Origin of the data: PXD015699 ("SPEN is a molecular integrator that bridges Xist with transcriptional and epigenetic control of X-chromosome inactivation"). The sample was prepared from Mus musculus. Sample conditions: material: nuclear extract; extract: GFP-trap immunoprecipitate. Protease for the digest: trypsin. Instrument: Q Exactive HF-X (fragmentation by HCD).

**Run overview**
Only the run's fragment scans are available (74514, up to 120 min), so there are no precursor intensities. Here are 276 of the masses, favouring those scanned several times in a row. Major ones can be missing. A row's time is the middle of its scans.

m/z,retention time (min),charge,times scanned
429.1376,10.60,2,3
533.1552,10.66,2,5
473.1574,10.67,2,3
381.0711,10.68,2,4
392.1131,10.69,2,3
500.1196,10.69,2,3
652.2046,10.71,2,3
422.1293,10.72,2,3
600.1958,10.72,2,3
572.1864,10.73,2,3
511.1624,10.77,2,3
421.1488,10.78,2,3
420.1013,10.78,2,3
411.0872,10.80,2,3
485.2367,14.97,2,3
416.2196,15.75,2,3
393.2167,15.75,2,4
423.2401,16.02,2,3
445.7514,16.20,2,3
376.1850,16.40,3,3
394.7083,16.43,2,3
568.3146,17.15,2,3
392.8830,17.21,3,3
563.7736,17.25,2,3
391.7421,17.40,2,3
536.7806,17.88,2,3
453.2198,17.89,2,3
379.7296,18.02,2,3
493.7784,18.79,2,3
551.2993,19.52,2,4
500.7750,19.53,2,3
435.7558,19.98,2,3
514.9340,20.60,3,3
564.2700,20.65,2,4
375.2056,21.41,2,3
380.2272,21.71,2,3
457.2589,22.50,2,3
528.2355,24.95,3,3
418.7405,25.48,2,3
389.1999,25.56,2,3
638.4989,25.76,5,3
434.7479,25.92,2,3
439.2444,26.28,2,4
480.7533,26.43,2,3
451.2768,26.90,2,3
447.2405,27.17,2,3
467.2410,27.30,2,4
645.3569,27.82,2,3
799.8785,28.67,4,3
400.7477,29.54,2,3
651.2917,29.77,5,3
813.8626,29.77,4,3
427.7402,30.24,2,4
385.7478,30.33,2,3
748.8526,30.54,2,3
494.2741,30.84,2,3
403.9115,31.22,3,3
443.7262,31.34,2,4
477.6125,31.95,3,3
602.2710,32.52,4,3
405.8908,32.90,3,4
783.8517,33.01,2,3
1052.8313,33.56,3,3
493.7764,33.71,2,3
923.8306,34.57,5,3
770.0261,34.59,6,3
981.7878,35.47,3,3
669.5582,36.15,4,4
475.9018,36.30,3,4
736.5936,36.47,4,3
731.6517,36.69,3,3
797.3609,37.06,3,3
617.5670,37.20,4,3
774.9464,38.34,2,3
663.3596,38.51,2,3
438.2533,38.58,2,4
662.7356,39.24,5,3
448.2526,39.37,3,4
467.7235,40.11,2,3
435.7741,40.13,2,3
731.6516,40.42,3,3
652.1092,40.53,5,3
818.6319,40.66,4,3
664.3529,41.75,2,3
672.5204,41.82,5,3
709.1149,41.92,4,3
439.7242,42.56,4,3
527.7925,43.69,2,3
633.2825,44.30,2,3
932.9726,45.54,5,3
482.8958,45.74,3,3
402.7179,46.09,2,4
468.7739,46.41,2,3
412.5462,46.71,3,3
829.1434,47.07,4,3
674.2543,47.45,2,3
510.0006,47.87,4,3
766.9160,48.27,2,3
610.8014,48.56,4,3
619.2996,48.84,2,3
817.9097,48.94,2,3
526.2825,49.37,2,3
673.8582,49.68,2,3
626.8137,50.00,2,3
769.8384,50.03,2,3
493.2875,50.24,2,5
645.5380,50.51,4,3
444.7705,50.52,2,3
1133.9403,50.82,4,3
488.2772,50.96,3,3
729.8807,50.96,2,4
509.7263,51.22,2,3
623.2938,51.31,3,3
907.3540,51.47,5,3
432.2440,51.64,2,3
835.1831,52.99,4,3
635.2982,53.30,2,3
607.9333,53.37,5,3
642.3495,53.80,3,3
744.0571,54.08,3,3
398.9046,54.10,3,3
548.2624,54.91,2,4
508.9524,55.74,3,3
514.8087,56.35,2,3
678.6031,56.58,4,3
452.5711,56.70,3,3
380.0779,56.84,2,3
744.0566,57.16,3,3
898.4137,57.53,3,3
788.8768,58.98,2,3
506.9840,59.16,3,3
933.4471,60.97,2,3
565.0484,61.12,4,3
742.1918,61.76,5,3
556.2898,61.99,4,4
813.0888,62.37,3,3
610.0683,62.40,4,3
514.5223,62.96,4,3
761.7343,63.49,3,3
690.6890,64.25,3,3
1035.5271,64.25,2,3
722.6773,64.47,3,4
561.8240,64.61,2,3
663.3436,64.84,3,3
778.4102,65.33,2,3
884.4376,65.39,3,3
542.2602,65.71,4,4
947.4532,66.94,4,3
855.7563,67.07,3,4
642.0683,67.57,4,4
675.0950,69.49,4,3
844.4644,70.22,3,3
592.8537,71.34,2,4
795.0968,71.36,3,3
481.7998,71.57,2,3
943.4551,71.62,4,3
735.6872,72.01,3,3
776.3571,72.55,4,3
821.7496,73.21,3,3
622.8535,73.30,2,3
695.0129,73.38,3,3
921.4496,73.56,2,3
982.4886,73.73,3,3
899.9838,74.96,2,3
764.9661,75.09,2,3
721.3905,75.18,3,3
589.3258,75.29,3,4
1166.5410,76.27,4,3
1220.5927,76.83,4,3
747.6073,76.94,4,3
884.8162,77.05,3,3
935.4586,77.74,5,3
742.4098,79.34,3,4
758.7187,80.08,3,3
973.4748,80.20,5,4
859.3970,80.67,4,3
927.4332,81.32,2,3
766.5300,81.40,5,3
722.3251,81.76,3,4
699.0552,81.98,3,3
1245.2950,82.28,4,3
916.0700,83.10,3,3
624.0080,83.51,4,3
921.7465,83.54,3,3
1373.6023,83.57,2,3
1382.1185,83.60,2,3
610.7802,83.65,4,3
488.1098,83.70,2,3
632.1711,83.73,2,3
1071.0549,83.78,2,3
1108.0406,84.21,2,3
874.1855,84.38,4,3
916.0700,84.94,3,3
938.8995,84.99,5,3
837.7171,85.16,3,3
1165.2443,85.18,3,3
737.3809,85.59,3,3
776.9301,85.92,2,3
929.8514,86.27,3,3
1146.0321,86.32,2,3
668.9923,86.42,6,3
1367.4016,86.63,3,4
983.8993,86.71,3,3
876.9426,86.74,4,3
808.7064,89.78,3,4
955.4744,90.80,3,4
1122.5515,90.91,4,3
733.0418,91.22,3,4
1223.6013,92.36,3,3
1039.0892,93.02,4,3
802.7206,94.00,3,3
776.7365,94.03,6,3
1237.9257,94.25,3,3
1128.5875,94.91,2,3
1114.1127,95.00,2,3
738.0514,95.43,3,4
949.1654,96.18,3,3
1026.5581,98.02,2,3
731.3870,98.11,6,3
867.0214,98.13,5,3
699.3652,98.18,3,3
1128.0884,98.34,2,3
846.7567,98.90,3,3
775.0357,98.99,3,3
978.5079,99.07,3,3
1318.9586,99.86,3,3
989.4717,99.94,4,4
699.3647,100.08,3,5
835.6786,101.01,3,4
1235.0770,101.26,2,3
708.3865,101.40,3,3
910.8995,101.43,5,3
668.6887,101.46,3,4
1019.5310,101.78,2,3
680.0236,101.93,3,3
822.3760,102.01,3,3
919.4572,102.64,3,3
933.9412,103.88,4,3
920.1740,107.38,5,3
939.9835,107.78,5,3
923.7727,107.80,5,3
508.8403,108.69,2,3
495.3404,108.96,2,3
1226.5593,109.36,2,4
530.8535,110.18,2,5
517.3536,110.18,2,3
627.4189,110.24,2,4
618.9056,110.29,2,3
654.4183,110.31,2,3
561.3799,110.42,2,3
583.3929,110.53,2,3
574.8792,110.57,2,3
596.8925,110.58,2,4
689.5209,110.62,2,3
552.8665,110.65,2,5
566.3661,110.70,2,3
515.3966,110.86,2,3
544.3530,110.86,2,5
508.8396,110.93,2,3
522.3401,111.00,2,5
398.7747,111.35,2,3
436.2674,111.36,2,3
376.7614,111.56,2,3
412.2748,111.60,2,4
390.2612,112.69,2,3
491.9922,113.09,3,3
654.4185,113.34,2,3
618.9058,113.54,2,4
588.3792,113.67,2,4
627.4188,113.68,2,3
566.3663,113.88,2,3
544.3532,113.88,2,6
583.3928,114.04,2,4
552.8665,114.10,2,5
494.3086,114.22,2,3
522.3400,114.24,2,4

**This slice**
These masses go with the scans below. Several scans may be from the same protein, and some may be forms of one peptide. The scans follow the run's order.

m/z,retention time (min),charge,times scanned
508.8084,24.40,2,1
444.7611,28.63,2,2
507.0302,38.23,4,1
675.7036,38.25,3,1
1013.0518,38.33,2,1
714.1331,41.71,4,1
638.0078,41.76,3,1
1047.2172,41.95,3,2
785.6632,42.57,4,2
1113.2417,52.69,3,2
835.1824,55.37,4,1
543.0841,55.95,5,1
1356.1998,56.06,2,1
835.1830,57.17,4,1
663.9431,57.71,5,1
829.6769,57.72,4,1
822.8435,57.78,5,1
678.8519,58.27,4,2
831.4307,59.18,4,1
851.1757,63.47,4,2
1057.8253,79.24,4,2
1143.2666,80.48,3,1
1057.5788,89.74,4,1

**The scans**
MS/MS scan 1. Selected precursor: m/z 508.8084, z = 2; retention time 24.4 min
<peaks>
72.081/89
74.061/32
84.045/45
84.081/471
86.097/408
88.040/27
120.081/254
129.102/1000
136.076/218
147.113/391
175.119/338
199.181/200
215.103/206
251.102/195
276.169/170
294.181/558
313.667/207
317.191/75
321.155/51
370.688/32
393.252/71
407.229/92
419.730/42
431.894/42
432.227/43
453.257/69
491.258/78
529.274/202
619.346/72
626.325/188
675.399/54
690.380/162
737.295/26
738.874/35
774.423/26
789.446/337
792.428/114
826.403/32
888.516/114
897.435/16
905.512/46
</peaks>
Best hit: KVVAITETR
Confidence: firm
Not ruled out: none
From: Msx2-interacting protein (Spen, Q62504)
Fragment matches:
- y1 +R, 175.119
- y2 +T, 276.169
- y5 +ITE, 619.346
- y6 +A, 690.380
- y7 +V, 789.446
- y8 +V, 888.516
- immonium V, 72.081
- immonium T, 74.061
- immonium E-H2O, 84.045
- immonium K-NH3, 84.081
- immonium L/I, 86.097
Likely co-fragmented peptide: AAEKAPEEAPPDAAR [z=3] - y5 529.274, y6 626.325, y8 826.403, b9 897.435

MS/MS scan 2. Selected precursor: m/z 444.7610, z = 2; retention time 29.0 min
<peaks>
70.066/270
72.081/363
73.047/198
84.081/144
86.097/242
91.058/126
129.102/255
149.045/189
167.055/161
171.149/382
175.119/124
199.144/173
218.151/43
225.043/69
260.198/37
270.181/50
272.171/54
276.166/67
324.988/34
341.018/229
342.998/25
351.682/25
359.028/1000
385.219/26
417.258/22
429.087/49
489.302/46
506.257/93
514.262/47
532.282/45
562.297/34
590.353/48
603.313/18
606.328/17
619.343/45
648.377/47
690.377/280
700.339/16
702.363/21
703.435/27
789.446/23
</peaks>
Relative to scan 1, this peptide measures about 128.09 Da lighter. Shared peaks include that scan's y1, y2, y5, y6 and y7.
Best hit: VVAITETR
Confidence: firm
Not ruled out: none
From: Msx2-interacting protein (Spen, Q62504)
Fragment matches:
- y1 +R, 175.119
- y2 +T, 276.166
- y4 +TE, 506.257
- y5 +I, 619.343
- y6 +A, 690.377
- y7 +V, 789.446
- b2 +VV, 199.144
- b3 +A, 270.181
- a2, 171.149
- immonium V, 72.081
- immonium L/I, 86.097

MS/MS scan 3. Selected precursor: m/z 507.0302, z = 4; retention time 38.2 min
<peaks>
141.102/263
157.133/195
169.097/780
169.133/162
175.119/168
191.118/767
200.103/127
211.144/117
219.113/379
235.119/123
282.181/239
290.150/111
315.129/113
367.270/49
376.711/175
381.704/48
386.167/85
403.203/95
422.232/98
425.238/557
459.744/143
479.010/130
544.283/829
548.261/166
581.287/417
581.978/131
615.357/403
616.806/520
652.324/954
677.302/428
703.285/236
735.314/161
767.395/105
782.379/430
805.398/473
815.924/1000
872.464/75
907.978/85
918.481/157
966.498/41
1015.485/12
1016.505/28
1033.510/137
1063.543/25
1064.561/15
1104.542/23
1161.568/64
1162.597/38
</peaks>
Best hit: LPAIPTNRPSEPHAQLQR
Confidence: firm
Not ruled out: none
From: Msx2-interacting protein (Spen, Q62504)
Fragment matches:
- y1 +R, 175.119
- y5, 615.357
- y6^2 +H, 376.711
- y7^2 +P, 425.238
- y10 +PSE, 1162.597
- y13^2 +TNR, 767.395
- y14^2 +P, 815.924
- y14^3, 544.283
- y15^2 +I, 872.464
- y15^3, 581.978
- y16^2 +A, 907.978
- b2 +LP, 211.144
- b3 +A, 282.181
Likely co-fragmented peptide: AFAAGADIKEMQNR [z=3] - b2 219.113, b3 290.150, y4 548.261, y5 677.302, y6 805.398, y7 918.481, y8 1033.510, y9 1104.542, y10 1161.568

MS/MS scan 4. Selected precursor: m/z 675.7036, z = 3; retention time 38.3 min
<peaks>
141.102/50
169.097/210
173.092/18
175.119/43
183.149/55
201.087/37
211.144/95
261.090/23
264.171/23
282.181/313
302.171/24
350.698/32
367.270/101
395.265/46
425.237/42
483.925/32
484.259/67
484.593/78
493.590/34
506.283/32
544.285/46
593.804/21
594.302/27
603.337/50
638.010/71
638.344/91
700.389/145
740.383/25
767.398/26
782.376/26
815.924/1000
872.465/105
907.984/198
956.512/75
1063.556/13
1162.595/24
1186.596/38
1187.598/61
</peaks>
Same neutral mass as scan 3, in a different charge state and at about the same time. Recurring here: that scan's b3, y1, y7^2, y10, y13^2, y14^2, y15^2 and y16^2.
Best hit: LPAIPTNRPSEPHAQLQR
Confidence: good
Not ruled out: none
From: Msx2-interacting protein (Spen, Q62504)
Fragment matches:
- y1 +R, 175.119
- y7^2, 425.237
- y10 +PSE, 1162.595
- y13^2 +TNR, 767.398
- y14^2 +P, 815.924
- y15^2 +I, 872.465
- y16^2 +A, 907.984
- y17^2 +P, 956.512
- y17^3, 638.010
- b2 +LP, 211.144
- b3 +A, 282.181
- b4 +I, 395.265
- b3-H2O, 264.171
- a2, 183.149
- a4, 367.270
- int. PA-CO, 141.102
- int. PA, 169.097
- y17^3+i, 638.344
Likely co-fragmented peptide: AEEQGAPRPLHPPPPPPVQPPPHPR [z=4] - b2 201.087, y4 506.283, y5 603.337, y6 700.389, b11 1186.596

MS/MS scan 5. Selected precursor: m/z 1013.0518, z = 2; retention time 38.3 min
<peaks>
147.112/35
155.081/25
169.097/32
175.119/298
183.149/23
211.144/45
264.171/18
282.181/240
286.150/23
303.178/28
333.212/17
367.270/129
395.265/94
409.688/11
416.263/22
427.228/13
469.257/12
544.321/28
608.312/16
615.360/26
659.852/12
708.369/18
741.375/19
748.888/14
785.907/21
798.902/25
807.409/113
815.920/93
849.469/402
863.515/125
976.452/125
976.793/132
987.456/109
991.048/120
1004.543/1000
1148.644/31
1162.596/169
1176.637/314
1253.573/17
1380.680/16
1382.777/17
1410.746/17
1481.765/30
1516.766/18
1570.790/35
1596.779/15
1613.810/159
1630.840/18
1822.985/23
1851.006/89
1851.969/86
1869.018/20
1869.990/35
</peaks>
The same neutral mass as scan 4, in a different charge state and at about the same time. Recurring here: scan 4's b2, b3, b4, y1, y10 and y14^2.
Best hit: LPAIPTNRPSEPHAQLQR
Confidence: firm
Not ruled out: none
From: Msx2-interacting protein (Spen, Q62504)
Fragment matches:
- y1 +R, 175.119
- y2 +Q, 303.178
- y3 +L, 416.263
- y4 +Q, 544.321
- y5 +A, 615.360
- y7 +PH, 849.469
- y10 +PSE, 1162.596
- y11^2 +R, 659.852
- y14 +PTN, 1630.840
- y14^2, 815.920
- b2 +LP, 211.144
- b3 +A, 282.181
- b4 +I, 395.265
- b8, 863.515
- b11 +PSE, 1176.637
- b13 +PH, 1410.746
- y2-NH3, 286.150
- y13-NH3, 1516.766
- y14-NH3, 1613.810
- y14-NH3^2, 807.409
- b3-H2O, 264.171
- a2, 183.149
- a4, 367.270
- a11, 1148.644
- prec-NH3^2, 1004.543
- int. PA, 169.097

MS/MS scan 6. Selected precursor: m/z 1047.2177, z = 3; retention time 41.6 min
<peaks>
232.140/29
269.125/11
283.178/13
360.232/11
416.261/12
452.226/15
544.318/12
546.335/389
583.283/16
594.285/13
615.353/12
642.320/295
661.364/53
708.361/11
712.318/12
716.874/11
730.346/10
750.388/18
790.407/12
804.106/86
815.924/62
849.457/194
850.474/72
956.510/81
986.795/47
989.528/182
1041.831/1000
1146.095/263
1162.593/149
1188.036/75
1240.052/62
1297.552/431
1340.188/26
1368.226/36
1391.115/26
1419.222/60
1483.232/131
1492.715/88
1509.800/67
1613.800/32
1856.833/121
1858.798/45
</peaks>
Relative to scan 3, the neutral mass is about 1114.54 Da heavier. Recurring here: scan 3's y5, y10 and y14^2.
Best hit: GTQTGGVEQTRLPAIPTNRPSEPHAQLQR
Confidence: good
Not ruled out: none
From: Msx2-interacting protein (Spen, Q62504)
Fragment matches:
- y3 +LQR, 416.261
- y4 +Q, 544.318
- y5 +A, 615.353
- y7 +PH, 849.457
- y10 +PSE, 1162.593
- y12^2 +NR, 716.874
- y14^2 +PT, 815.924
- y17^2 +PAI, 956.510
- b8, 730.346
- b15, 1509.800
- b19^2, 989.528
- b22^2 +PSE, 1146.095
- b27^2, 1419.222
- y12-NH3^2, 708.361
- y14-NH3, 1613.800
- y25-NH3^2, 1368.226
- b3-H2O, 269.125
- b7-H2O, 583.283
- b8-H2O, 712.318

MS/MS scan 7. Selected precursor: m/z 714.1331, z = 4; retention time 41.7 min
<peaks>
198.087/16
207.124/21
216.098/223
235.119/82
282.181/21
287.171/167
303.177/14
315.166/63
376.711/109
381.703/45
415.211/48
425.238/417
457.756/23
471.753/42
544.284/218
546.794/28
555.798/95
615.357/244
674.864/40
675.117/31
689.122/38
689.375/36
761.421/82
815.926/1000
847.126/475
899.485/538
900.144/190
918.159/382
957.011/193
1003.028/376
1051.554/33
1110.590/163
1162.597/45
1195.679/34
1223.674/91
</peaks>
Against scan 6, this peptide measures about 286.13 Da lighter. The peaks in common include that scan's y5, y10 and y14^2. Moved by the same mass, divided by the ion's charge: that scan's b15 to 1223.674 (b12 here), b22^2 to 1003.028 (b19^2 here).
Best hit: TGGVEQTRLPAIPTNRPSEPHAQLQR
Confidence: firm
Not ruled out: none
From: Msx2-interacting protein (Spen, Q62504)
Fragment matches:
- y2 +QR, 303.177
- y5 +AQL, 615.357
- y6^2 +H, 376.711
- y7^2 +P, 425.238
- y10 +PSE, 1162.597
- y14^2, 815.926
- y14^3, 544.284
- y20^3, 761.421
- y22^3 +EQ, 847.126
- y25^3 +GGV, 918.159
- b3 +TGG, 216.098
- b4 +V, 315.166
- b8^2, 415.211
- b9^2 +L, 471.753
- b11 +PA, 1110.590
- b11^2, 555.798
- b12 +I, 1223.674
- b19^2, 1003.028
- b20^2 +P, 1051.554
- b3-H2O, 198.087
- b11-H2O^2, 546.794
- a4, 287.171
- a12, 1195.679
- int. PH-CO, 207.124
- int. PH, 235.119
- int. LPA, 282.181

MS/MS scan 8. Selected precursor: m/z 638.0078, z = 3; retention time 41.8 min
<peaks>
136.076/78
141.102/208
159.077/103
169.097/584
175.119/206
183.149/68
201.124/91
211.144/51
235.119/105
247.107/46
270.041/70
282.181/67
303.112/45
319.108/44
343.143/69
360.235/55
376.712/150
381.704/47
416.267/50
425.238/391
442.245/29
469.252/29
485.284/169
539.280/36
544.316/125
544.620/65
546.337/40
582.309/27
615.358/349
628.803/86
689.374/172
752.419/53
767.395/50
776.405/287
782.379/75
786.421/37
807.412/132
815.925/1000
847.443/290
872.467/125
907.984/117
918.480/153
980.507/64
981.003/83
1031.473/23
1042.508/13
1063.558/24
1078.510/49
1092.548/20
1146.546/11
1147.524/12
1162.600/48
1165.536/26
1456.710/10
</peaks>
Compared with scan 4, the neutral mass is about 113.09 Da lighter. The peaks in common include scan 4's y1, y7^2, y10, y13^2, y14^2, y15^2 and y16^2. Shifted by that mass: that scan's b3 to 169.097 (b2 here), b4 to 282.181 (b3 here).
Best hit: PAIPTNRPSEPHAQLQR
Confidence: firm
Not ruled out: none
From: Msx2-interacting protein (Spen, Q62504)
Fragment matches:
- y1 +R, 175.119
- y4 +QLQ, 544.316
- y5 +A, 615.358
- y6 +H, 752.419
- y6^2, 376.712
- y7^2 +P, 425.238
- y10 +PSE, 1162.600
- y13^2 +TNR, 767.395
- y14^2 +P, 815.925
- y15^2 +I, 872.467
- y16^2 +A, 907.984
- b2 +PA, 169.097
- b3 +I, 282.181
- b10, 1063.558
- y14-NH3^2, 807.412
- a2, 141.102
- int. IP-CO, 183.149
- int. IP, 211.144
- int. PH, 235.119
- int. PTNR, 469.252

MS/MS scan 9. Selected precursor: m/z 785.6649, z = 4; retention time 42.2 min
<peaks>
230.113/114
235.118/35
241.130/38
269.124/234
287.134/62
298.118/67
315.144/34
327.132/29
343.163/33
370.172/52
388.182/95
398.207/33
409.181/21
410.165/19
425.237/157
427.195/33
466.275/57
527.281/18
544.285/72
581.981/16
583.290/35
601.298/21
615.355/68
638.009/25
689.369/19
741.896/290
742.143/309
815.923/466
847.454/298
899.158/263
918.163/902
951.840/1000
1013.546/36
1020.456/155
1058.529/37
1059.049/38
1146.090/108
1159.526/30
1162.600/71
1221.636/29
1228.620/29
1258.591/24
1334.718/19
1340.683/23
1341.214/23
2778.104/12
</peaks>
Same neutral mass as scan 6, at another charge. Recurring here: that scan's b22^2, y5, y10 and y14^2.
Best hit: GTQTGGVEQTRLPAIPTNRPSEPHAQLQR
Confidence: good
Not ruled out: none
From: Msx2-interacting protein (Spen, Q62504)
Fragment matches:
- y5, 615.355
- y7^2 +PH, 425.237
- y10 +PSE, 1162.600
- y14^2, 815.923
- y14^3, 544.285
- y15^3 +I, 581.981
- y17^3 +PA, 638.009
- y24^3, 899.158
- y25^3 +G, 918.163
- y26^3 +T, 951.840
- b3 +GTQ, 287.134
- b4 +T, 388.182
- b7 +GGV, 601.298
- b12, 1228.620
- b22^2, 1146.090
- b3-H2O, 269.124
- b4-H2O, 370.172
- b5-H2O, 427.195
- b7-H2O, 583.290
- int. TQ, 230.113
- int. PH, 235.118
- int. GGVE, 343.163

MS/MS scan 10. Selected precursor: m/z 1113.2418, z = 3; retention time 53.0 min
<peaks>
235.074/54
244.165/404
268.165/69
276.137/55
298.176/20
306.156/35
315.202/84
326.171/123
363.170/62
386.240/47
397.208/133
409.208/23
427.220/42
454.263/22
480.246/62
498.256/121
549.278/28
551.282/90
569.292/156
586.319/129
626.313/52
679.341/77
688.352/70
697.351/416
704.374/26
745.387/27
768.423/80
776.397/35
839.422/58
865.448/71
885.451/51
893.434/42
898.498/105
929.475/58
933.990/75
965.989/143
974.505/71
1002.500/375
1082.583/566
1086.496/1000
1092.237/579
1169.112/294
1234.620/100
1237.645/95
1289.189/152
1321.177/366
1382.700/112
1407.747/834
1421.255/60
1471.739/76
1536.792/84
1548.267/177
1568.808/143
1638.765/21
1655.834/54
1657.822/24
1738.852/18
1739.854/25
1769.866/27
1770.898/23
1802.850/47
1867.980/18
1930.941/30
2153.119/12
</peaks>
Best hit: APVETAQPAHPSPVSVSM[+15.9949]KPDLPSPLSSQAAPK
Confidence: firm
Not ruled out: none
From: Msx2-interacting protein (Spen, Q62504)
Fragment matches:
- y2 +PK, 244.165
- y3 +A, 315.202
- y4 +A, 386.240
- y9, 898.498
- y11 +PS, 1082.583
- y14 +PDL, 1407.747
- y14^2, 704.374
- y15^2 +K, 768.423
- y17^2 +SM[+15.9949], 885.451
- y26^2, 1321.177
- b3 +APV, 268.165
- b4 +E, 397.208
- b5 +T, 498.256
- b6 +A, 569.292
- b7 +Q, 697.351
- b9 +PA, 865.448
- b10 +H, 1002.500
- b14, 1382.700
- b16 +SV, 1568.808
- b17 +S, 1655.834
- b19^2 +M[+15.9949]K, 965.989
- y3-NH3, 298.176
- y26-CH4SO^2, 1289.189
- b5-H2O, 480.246
- b6-H2O, 551.282
- b7-H2O, 679.341
- b8-H2O, 776.397
- b18-NH3^2, 893.434
- a10, 974.505
- int. SM[+15.9949], 235.074
- int. M[+15.9949]K, 276.137
- int. PAH, 306.156
- int. PVE, 326.171
- int. SM[+15.9949]K, 363.170
- int. PVET, 427.220
- int. KPDL, 454.263
- int. PVETAQ, 626.313

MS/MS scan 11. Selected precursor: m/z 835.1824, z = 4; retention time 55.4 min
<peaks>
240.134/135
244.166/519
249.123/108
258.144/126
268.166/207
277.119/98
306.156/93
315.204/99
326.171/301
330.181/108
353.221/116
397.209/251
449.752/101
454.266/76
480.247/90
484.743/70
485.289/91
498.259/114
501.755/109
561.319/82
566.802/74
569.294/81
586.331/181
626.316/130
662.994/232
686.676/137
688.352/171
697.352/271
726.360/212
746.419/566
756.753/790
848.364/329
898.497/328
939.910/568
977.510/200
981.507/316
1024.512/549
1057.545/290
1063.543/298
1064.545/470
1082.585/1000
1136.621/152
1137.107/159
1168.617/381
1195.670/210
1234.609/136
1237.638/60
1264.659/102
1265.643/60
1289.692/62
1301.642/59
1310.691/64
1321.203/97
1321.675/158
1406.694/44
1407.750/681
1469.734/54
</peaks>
The same neutral mass as scan 10, at another charge, but 2 min later. Shared peaks include that scan's b5, b6, b7, y2, y3, y9, y11 and y14.
Best hit: APVETAQPAHPSPVSVSM[+15.9949]KPDLPSPLSSQAAPK
Confidence: firm
Not ruled out: none
From: Msx2-interacting protein (Spen, Q62504)
Fragment matches:
- y2 +PK, 244.166
- y3 +A, 315.204
- y9, 898.497
- y9^2, 449.752
- y11 +PS, 1082.585
- y12 +L, 1195.670
- y13 +D, 1310.691
- y14 +P, 1407.750
- y23^2, 1168.617
- b3 +APV, 268.166
- b4 +E, 397.209
- b5 +T, 498.259
- b6 +A, 569.294
- b7 +Q, 697.352
- b10^2 +PAH, 501.755
- b15, 1469.734
- b32^3, 1064.545
- y23-CH4SO^2, 1136.621
- b5-H2O, 480.247
- int. AAP, 240.134
- int. PAH, 306.156
- int. PVE, 326.171
- int. KPDL, 454.266
- int. PVETAQ, 626.316

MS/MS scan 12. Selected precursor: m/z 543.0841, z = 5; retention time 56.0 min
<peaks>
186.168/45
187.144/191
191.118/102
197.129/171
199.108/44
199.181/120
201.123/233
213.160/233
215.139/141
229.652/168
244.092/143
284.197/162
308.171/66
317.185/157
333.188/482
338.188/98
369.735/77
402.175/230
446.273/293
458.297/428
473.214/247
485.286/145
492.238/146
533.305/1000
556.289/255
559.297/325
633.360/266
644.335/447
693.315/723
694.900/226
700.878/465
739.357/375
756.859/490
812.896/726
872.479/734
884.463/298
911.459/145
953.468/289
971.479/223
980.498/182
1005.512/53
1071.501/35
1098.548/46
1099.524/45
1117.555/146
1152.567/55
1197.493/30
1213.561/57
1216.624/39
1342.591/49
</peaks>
Best hit: TYHAPAQQLTHTQFPVASSISLASR
Confidence: good
Not ruled out: none
From: Msx2-interacting protein (Spen, Q62504)
Fragment matches:
- y3 +ASR, 333.188
- y4 +L, 446.273
- y5 +S, 533.305
- b3 +TYH, 402.175
- b4 +A, 473.214
- b10^2, 556.289
- b13^2 +HTQ, 739.357
- b14^2 +F, 812.896
- b23-H2O^2, 1216.624

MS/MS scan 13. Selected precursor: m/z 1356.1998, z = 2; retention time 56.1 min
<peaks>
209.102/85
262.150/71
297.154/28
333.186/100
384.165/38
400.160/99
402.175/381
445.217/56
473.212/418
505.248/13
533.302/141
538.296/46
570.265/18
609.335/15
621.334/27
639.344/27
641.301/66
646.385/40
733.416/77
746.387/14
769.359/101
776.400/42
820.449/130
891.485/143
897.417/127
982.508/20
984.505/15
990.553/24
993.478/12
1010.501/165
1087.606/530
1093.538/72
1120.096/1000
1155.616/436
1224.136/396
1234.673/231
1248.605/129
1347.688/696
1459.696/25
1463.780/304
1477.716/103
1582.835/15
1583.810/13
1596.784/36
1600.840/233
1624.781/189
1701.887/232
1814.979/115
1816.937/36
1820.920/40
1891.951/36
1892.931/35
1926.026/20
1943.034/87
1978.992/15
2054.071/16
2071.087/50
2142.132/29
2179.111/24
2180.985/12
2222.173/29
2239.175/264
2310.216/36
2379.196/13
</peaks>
Same neutral mass as scan 12, at another charge and at about the same time. The peaks in common include scan 12's b3, b4, y3 and y5.
Best hit: TYHAPAQQLTHTQFPVASSISLASR
Confidence: firm
Not ruled out: none
From: Msx2-interacting protein (Spen, Q62504)
Fragment matches:
- y2 +SR, 262.150
- y3 +A, 333.186
- y5 +SL, 533.302
- y6 +I, 646.385
- y7 +S, 733.416
- y8 +S, 820.449
- y9 +A, 891.485
- y10 +V, 990.553
- y11 +P, 1087.606
- y12 +F, 1234.673
- y14 +TQ, 1463.780
- y15 +H, 1600.840
- y16 +T, 1701.887
- y17 +L, 1814.979
- y18 +Q, 1943.034
- y19 +Q, 2071.087
- y20 +A, 2142.132
- y21 +P, 2239.175
- y21^2, 1120.096
- y22 +A, 2310.216
- y22^2, 1155.616
- y23^2 +H, 1224.136
- b3 +TYH, 402.175
- b4 +A, 473.212
- b5 +P, 570.265
- b6 +A, 641.301
- b7 +Q, 769.359
- b8 +Q, 897.417
- b9 +L, 1010.501
- b11 +TH, 1248.605
- b13 +TQ, 1477.716
- b14 +F, 1624.781
- b17 +PVA, 1891.951
- b22, 2379.196
- y15-H2O, 1582.835
- y15-NH3, 1583.810
- y19-NH3, 2054.071
- b3-H2O, 384.165
- b9-NH3, 993.478
- b10-H2O, 1093.538
- b13-H2O, 1459.696
- a4, 445.217
- a9, 982.508
- a14, 1596.784
- prec-NH3^2, 1347.688
- int. HA, 209.102
- int. PAQ, 297.154
- int. PAQQL, 538.296
- int. PAQQLT, 639.344

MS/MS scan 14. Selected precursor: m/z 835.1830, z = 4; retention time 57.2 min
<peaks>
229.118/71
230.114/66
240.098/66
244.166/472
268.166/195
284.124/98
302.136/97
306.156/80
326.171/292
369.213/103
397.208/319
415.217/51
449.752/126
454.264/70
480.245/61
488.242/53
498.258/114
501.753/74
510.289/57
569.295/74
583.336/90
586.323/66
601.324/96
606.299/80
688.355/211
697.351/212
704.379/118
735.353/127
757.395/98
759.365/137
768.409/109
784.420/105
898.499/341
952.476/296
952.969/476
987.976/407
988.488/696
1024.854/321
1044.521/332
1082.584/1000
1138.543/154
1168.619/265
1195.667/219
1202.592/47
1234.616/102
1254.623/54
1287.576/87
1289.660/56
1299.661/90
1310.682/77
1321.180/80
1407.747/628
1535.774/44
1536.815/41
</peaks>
The same neutral mass as scan 10, in a different charge state, but 4 min later. Shared peaks include scan 10's b6, b7, y2, y9, y11, y14, y14^2 and y26^2.
Best hit: APVETAQPAHPSPVSVSM[+15.9949]KPDLPSPLSSQAAPK
Confidence: good
Not ruled out: none
From: Msx2-interacting protein (Spen, Q62504)
Fragment matches:
- y2 +PK, 244.166
- y6, 601.324
- y7 +S, 688.355
- y9 +PL, 898.499
- y9^2, 449.752
- y11 +PS, 1082.584
- y12 +L, 1195.667
- y13 +D, 1310.682
- y14 +P, 1407.747
- y14^2, 704.379
- y23^2, 1168.619
- y26^2 +PAH, 1321.180
- y30^2, 1535.774
- b3 +APV, 268.166
- b4 +E, 397.208
- b5 +T, 498.258
- b6 +A, 569.295
- b7 +Q, 697.351
- b10^2 +PAH, 501.753
- y4-NH3, 369.213
- y8-NH3, 784.420
- b5-H2O, 480.245
- int. VE, 229.118
- int. ETA-H2O, 284.124
- int. ETA, 302.136
- int. PAH, 306.156
- int. PVE, 326.171
- int. KPDL, 454.264

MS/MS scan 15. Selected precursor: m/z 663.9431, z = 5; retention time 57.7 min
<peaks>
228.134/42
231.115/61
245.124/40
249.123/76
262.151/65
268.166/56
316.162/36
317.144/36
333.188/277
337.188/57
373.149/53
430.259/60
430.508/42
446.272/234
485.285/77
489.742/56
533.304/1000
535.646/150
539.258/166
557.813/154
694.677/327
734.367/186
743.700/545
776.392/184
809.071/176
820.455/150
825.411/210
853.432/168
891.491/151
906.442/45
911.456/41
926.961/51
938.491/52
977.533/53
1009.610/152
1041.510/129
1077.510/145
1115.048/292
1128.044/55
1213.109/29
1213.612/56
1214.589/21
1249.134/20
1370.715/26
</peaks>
Best hit: unknown

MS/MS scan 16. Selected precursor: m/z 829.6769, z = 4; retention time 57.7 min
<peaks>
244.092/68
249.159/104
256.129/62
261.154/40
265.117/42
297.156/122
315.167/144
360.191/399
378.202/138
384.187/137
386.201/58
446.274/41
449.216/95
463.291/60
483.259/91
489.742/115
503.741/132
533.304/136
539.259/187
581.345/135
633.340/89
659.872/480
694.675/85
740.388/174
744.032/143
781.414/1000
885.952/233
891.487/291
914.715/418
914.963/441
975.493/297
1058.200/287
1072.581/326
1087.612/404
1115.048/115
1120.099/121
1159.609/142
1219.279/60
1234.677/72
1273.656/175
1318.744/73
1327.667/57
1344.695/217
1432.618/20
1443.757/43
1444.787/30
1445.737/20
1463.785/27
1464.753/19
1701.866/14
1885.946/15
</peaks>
Best hit: unassigned

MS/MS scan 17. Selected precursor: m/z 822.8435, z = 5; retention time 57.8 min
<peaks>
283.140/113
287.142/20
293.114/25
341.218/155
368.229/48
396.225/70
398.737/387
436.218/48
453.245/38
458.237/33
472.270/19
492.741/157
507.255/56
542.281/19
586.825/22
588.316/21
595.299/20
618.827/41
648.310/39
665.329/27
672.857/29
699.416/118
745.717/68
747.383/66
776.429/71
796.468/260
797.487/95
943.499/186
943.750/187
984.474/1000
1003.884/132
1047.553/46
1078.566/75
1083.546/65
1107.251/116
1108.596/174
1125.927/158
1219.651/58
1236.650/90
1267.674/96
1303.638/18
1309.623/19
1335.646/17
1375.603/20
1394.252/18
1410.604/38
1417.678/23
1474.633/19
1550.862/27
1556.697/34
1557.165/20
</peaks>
Best hit: VLQPANLGPTLTPHHPPALPSKLPAEVNHVPSGPSTPADR
Confidence: tentative
Not ruled out: none
From: Msx2-interacting protein (Spen, Q62504), if the peptide is right
Fragment matches:
- y4, 458.237
- y10, 984.474
- y10^2, 492.741
- y11 +V, 1083.546
- y11^2, 542.281
- y21^2, 1078.566
- y25^2, 1267.674
- b3 +VLQ, 341.218
- b8-NH3, 776.429
- int. PAN, 283.140
- int. PANL, 396.225
- int. PANLG, 453.245
- int. PAEVNH, 648.310

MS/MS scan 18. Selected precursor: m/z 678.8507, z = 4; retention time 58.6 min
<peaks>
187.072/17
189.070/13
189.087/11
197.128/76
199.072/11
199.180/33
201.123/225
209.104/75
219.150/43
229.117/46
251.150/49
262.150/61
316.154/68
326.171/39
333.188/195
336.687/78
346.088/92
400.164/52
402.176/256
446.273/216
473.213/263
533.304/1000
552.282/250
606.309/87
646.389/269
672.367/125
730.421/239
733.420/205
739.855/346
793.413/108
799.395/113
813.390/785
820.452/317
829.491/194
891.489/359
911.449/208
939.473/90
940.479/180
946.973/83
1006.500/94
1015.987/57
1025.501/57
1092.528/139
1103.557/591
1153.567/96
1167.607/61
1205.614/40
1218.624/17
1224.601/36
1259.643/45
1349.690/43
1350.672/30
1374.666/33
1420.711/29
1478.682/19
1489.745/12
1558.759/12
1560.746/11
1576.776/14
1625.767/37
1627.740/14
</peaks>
Best hit: TYHAPAQQ[+0.9840]LTHTQFPVASSISLASR
Confidence: speculative
Not ruled out: TYHAPAQ[+0.9840]QLTHTQFPVASSISLASR - speculative; TYHAPAQQLTHTQ[+0.9840]FPVASSISLASR - speculative
The fragments leave the site open.
From: Msx2-interacting protein (Spen, Q62504)
Fragment matches (best match):
- y2 +SR, 262.150
- y3 +A, 333.188
- y4 +L, 446.273
- y5 +S, 533.304
- y6 +I, 646.389
- y7 +S, 733.420
- y8 +S, 820.452
- y9 +A, 891.489
- b3 +TYH, 402.176
- b4 +A, 473.213
- b13^2, 739.855
- b14 +F, 1625.767
- b14^2, 813.390
- b16^2 +PV, 911.449
- b17^2 +A, 946.973
- int. PV, 197.128
- int. SI, 201.123
- int. HA, 209.104

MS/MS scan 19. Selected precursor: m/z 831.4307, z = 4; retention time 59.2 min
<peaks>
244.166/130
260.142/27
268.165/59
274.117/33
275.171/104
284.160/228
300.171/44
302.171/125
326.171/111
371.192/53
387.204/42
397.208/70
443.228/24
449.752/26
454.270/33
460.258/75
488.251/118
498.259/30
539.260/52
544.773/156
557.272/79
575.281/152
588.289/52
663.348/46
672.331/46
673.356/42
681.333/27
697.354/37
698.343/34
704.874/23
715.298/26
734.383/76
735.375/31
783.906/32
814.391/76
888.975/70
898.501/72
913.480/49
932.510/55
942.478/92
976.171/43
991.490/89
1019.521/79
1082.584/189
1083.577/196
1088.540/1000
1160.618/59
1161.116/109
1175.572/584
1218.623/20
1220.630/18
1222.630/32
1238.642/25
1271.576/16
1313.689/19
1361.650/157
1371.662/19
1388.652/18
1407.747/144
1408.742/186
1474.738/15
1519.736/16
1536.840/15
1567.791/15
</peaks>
Best hit: no peptide assigned

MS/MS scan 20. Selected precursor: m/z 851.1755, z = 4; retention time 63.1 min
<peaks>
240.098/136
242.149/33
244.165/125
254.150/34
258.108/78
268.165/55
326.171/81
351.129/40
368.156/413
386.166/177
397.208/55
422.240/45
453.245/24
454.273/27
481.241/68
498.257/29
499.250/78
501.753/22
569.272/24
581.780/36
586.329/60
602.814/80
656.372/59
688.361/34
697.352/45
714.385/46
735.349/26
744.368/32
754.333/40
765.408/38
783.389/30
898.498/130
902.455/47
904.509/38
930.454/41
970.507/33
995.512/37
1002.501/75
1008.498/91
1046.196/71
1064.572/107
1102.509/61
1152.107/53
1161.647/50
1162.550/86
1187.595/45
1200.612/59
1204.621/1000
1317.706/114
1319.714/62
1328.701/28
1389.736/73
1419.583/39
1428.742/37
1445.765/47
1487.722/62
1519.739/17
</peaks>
Against scan 10, this peptide measures about 63.97 Da heavier. The peaks in common include scan 10's b3, b4, b5, b7, b10, y2 and y9.
Best hit: APVETAQPAHPSPVSVSMKPDLPS[+79.9663]PLSSQAAPK
Confidence: good
Not ruled out: none
From: Msx2-interacting protein (Spen, Q62504)
Fragment matches:
- y2 +PK, 244.165
- y7, 688.361
- y9 +PL, 898.498
- y11 +PS[+79.9663], 1162.550
- y11^2, 581.780
- y14 +PDL, 1487.722
- y14^2, 744.368
- y26^3, 902.455
- b3 +APV, 268.165
- b4 +E, 397.208
- b5 +T, 498.257
- b7 +AQ, 697.352
- b10 +PAH, 1002.501
- b10^2, 501.753
- y11-H3PO4, 1064.572
- y14-H3PO4, 1389.736
- y14-H2O^2, 735.349
- int. PVE, 326.171

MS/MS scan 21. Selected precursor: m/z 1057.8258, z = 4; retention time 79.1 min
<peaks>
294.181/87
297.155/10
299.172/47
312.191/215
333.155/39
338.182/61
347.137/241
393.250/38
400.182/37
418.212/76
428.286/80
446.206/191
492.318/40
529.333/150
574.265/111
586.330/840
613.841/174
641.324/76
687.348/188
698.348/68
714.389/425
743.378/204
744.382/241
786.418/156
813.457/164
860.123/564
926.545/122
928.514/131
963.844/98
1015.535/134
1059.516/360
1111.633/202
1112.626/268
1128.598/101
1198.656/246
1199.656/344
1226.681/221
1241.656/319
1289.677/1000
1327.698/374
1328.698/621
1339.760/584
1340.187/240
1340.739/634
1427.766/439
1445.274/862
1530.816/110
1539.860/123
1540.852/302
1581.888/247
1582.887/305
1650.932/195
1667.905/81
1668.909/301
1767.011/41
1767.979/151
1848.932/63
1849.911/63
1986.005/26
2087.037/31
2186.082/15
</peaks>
Best hit: ILTVTPSSQ[+0.9840]LQGLPLTPPVVVTHGVQIVHSSGELFQEYR
Confidence: tentative
Not ruled out: ILTVTPSSQLQ[+0.9840]GLPLTPPVVVTHGVQIVHSSGELFQEYR - speculative
The fragments leave the site open.
From: Msx2-interacting protein (Spen, Q62504), if the peptide is right
Fragment matches (best match):
- y2 +YR, 338.182
- y16, 1848.932
- y17 +H, 1986.005
- y18 +T, 2087.037
- y19 +V, 2186.082
- y23^2, 1289.677
- y23^3, 860.123
- y24^2 +T, 1340.187
- y26^2 +PL, 1445.274
- y26^3, 963.844
- b9, 928.514
- b12 +LQG, 1226.681
- b13 +L, 1339.760
- b16 +PLT, 1650.932
- int. PPV, 294.181
- int. LQG, 299.172
- int. PLT, 312.191
- int. PPVV, 393.250
- int. PPVVV, 492.318

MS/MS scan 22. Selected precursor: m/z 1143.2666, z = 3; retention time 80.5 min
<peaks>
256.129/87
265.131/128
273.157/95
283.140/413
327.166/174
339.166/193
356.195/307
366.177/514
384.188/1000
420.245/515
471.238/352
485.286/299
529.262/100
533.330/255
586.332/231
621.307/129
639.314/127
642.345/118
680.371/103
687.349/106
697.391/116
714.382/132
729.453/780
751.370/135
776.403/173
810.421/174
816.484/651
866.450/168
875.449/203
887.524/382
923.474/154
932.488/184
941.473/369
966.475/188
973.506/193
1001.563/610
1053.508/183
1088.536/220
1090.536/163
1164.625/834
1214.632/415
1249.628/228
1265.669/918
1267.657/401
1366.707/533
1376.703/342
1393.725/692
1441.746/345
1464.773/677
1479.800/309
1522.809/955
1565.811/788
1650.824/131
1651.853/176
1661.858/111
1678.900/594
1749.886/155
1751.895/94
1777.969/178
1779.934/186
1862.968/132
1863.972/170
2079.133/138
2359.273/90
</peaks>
Best hit: GPQTPSAFANVAAHSTLVLTAQTYNASPVISSVK
Confidence: firm
Not ruled out: none
From: Msx2-interacting protein (Spen, Q62504)
Fragment matches:
- y4, 420.245
- y5 +I, 533.330
- y7 +PV, 729.453
- y8 +S, 816.484
- y9 +A, 887.524
- y10 +N, 1001.563
- y11 +Y, 1164.625
- y12 +T, 1265.669
- y13 +Q, 1393.725
- y14 +A, 1464.773
- y15 +T, 1565.811
- y16 +L, 1678.900
- y17 +V, 1777.969
- y20 +STL, 2079.133
- y30^2, 1522.809
- b3 +GPQ, 283.140
- b4 +T, 384.188
- b7 +PSA, 639.314
- b17, 1650.824
- b18 +V, 1749.886
- b18^2, 875.449
- b19 +L, 1862.968
- y13-NH3, 1376.703
- y16-NH3, 1661.858
- b3-H2O, 265.131
- b4-H2O, 366.177
- b7-H2O, 621.307
- b11-NH3, 1053.508
- b18-H2O^2, 866.450
- b19-NH3^2, 923.474
- b20-H2O^2, 973.506
- a4, 356.195
- int. PSA, 256.129
- int. PQT, 327.166
- b19+i, 1863.972

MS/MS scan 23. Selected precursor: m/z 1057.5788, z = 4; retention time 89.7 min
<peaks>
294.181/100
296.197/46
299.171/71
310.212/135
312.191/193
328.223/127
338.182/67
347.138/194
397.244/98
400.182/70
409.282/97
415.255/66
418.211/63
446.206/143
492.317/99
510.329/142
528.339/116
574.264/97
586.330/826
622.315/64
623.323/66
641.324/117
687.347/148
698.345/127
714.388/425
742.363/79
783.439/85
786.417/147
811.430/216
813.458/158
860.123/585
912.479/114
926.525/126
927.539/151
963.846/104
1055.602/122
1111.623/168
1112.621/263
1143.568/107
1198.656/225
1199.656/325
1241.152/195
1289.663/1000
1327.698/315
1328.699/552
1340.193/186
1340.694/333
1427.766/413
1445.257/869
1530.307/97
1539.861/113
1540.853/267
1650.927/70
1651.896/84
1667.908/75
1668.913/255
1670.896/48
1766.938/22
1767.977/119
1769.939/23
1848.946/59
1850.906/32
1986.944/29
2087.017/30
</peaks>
Best hit: ILTVTPSSQLQGLPLTPPVVVTHGVQIVHSSGELFQEYR
Confidence: good
Not ruled out: none
From: Msx2-interacting protein (Spen, Q62504)
Fragment matches:
- y2 +YR, 338.182
- y5 +FQE, 742.363
- y16, 1848.946
- y18 +TH, 2087.017
- y22^2, 1241.152
- y23^2 +P, 1289.663
- y23^3, 860.123
- y24^2 +T, 1340.193
- y26^2 +PL, 1445.257
- y26^3, 963.846
- y28^2 +GL, 1530.307
- b3 +ILT, 328.223
- b5 +VT, 528.339
- b3-H2O, 310.212
- b4-H2O, 409.282
- b5-H2O, 510.329
- int. PPV, 294.181
- int. PVV, 296.197
- int. LQG, 299.171
- int. PLT, 312.191
- int. PSSQ, 400.182
- int. LTVT, 415.255
- int. PPVVV, 492.317
- int. PSSQLQ, 641.324
- y24^2+i, 1340.694

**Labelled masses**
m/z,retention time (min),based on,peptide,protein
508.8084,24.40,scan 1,KVVAITETR,Spen
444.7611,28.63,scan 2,VVAITETR,Spen
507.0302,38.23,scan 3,LPAIPTNRPSEPHAQLQR,Spen
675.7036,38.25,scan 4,LPAIPTNRPSEPHAQLQR,Spen
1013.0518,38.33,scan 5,LPAIPTNRPSEPHAQLQR,Spen
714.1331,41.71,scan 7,TGGVEQTRLPAIPTNRPSEPHAQLQR,Spen
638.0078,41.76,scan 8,PAIPTNRPSEPHAQLQR,Spen
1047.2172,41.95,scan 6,GTQTGGVEQTRLPAIPTNRPSEPHAQLQR,Spen
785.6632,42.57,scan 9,GTQTGGVEQTRLPAIPTNRPSEPHAQLQR,Spen
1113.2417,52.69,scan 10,APVETAQPAHPSPVSVSM[+15.9949]KPDLPSPLSSQAAPK,Spen
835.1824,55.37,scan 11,APVETAQPAHPSPVSVSM[+15.9949]KPDLPSPLSSQAAPK,Spen
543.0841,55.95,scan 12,TYHAPAQQLTHTQFPVASSISLASR,Spen
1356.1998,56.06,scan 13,TYHAPAQQLTHTQFPVASSISLASR,Spen
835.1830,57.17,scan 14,APVETAQPAHPSPVSVSM[+15.9949]KPDLPSPLSSQAAPK,Spen
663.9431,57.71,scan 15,not assigned,-
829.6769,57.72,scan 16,not assigned,-
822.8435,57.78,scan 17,VLQPANLGPTLTPHHPPALPSKLPAEVNHVPSGPSTPADR (uncertain),"Spen, if the peptide is right"
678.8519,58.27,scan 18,TYHAPAQQ[+0.9840]LTHTQFPVASSISLASR (site uncertain),Spen
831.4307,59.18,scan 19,not assigned,-
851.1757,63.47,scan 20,APVETAQPAHPSPVSVSMKPDLPS[+79.9663]PLSSQAAPK,Spen
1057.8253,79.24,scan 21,ILTVTPSSQ[+0.9840]LQGLPLTPPVVVTHGVQIVHSSGELFQEYR (only a guess),"Spen, if the peptide is right"
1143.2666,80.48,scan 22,GPQTPSAFANVAAHSTLVLTAQTYNASPVISSVK,Spen
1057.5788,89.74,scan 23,ILTVTPSSQLQGLPLTPPVVVTHGVQIVHSSGELFQEYR,Spen

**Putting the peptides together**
- Scans 1, 2, 3, 4, 5, 6, 7, 8, 9, 10, 11, 12, 13, 14, 18, 20, 22 and 23: 10 peptides of Msx2-interacting protein (Spen, Q62504). These scans cover residues 2347-2355, 2845-2878, 3242-3280, 3286-3310 and 3373-3434 of its 3644 residues. Scans 17 and 21 may belong here too.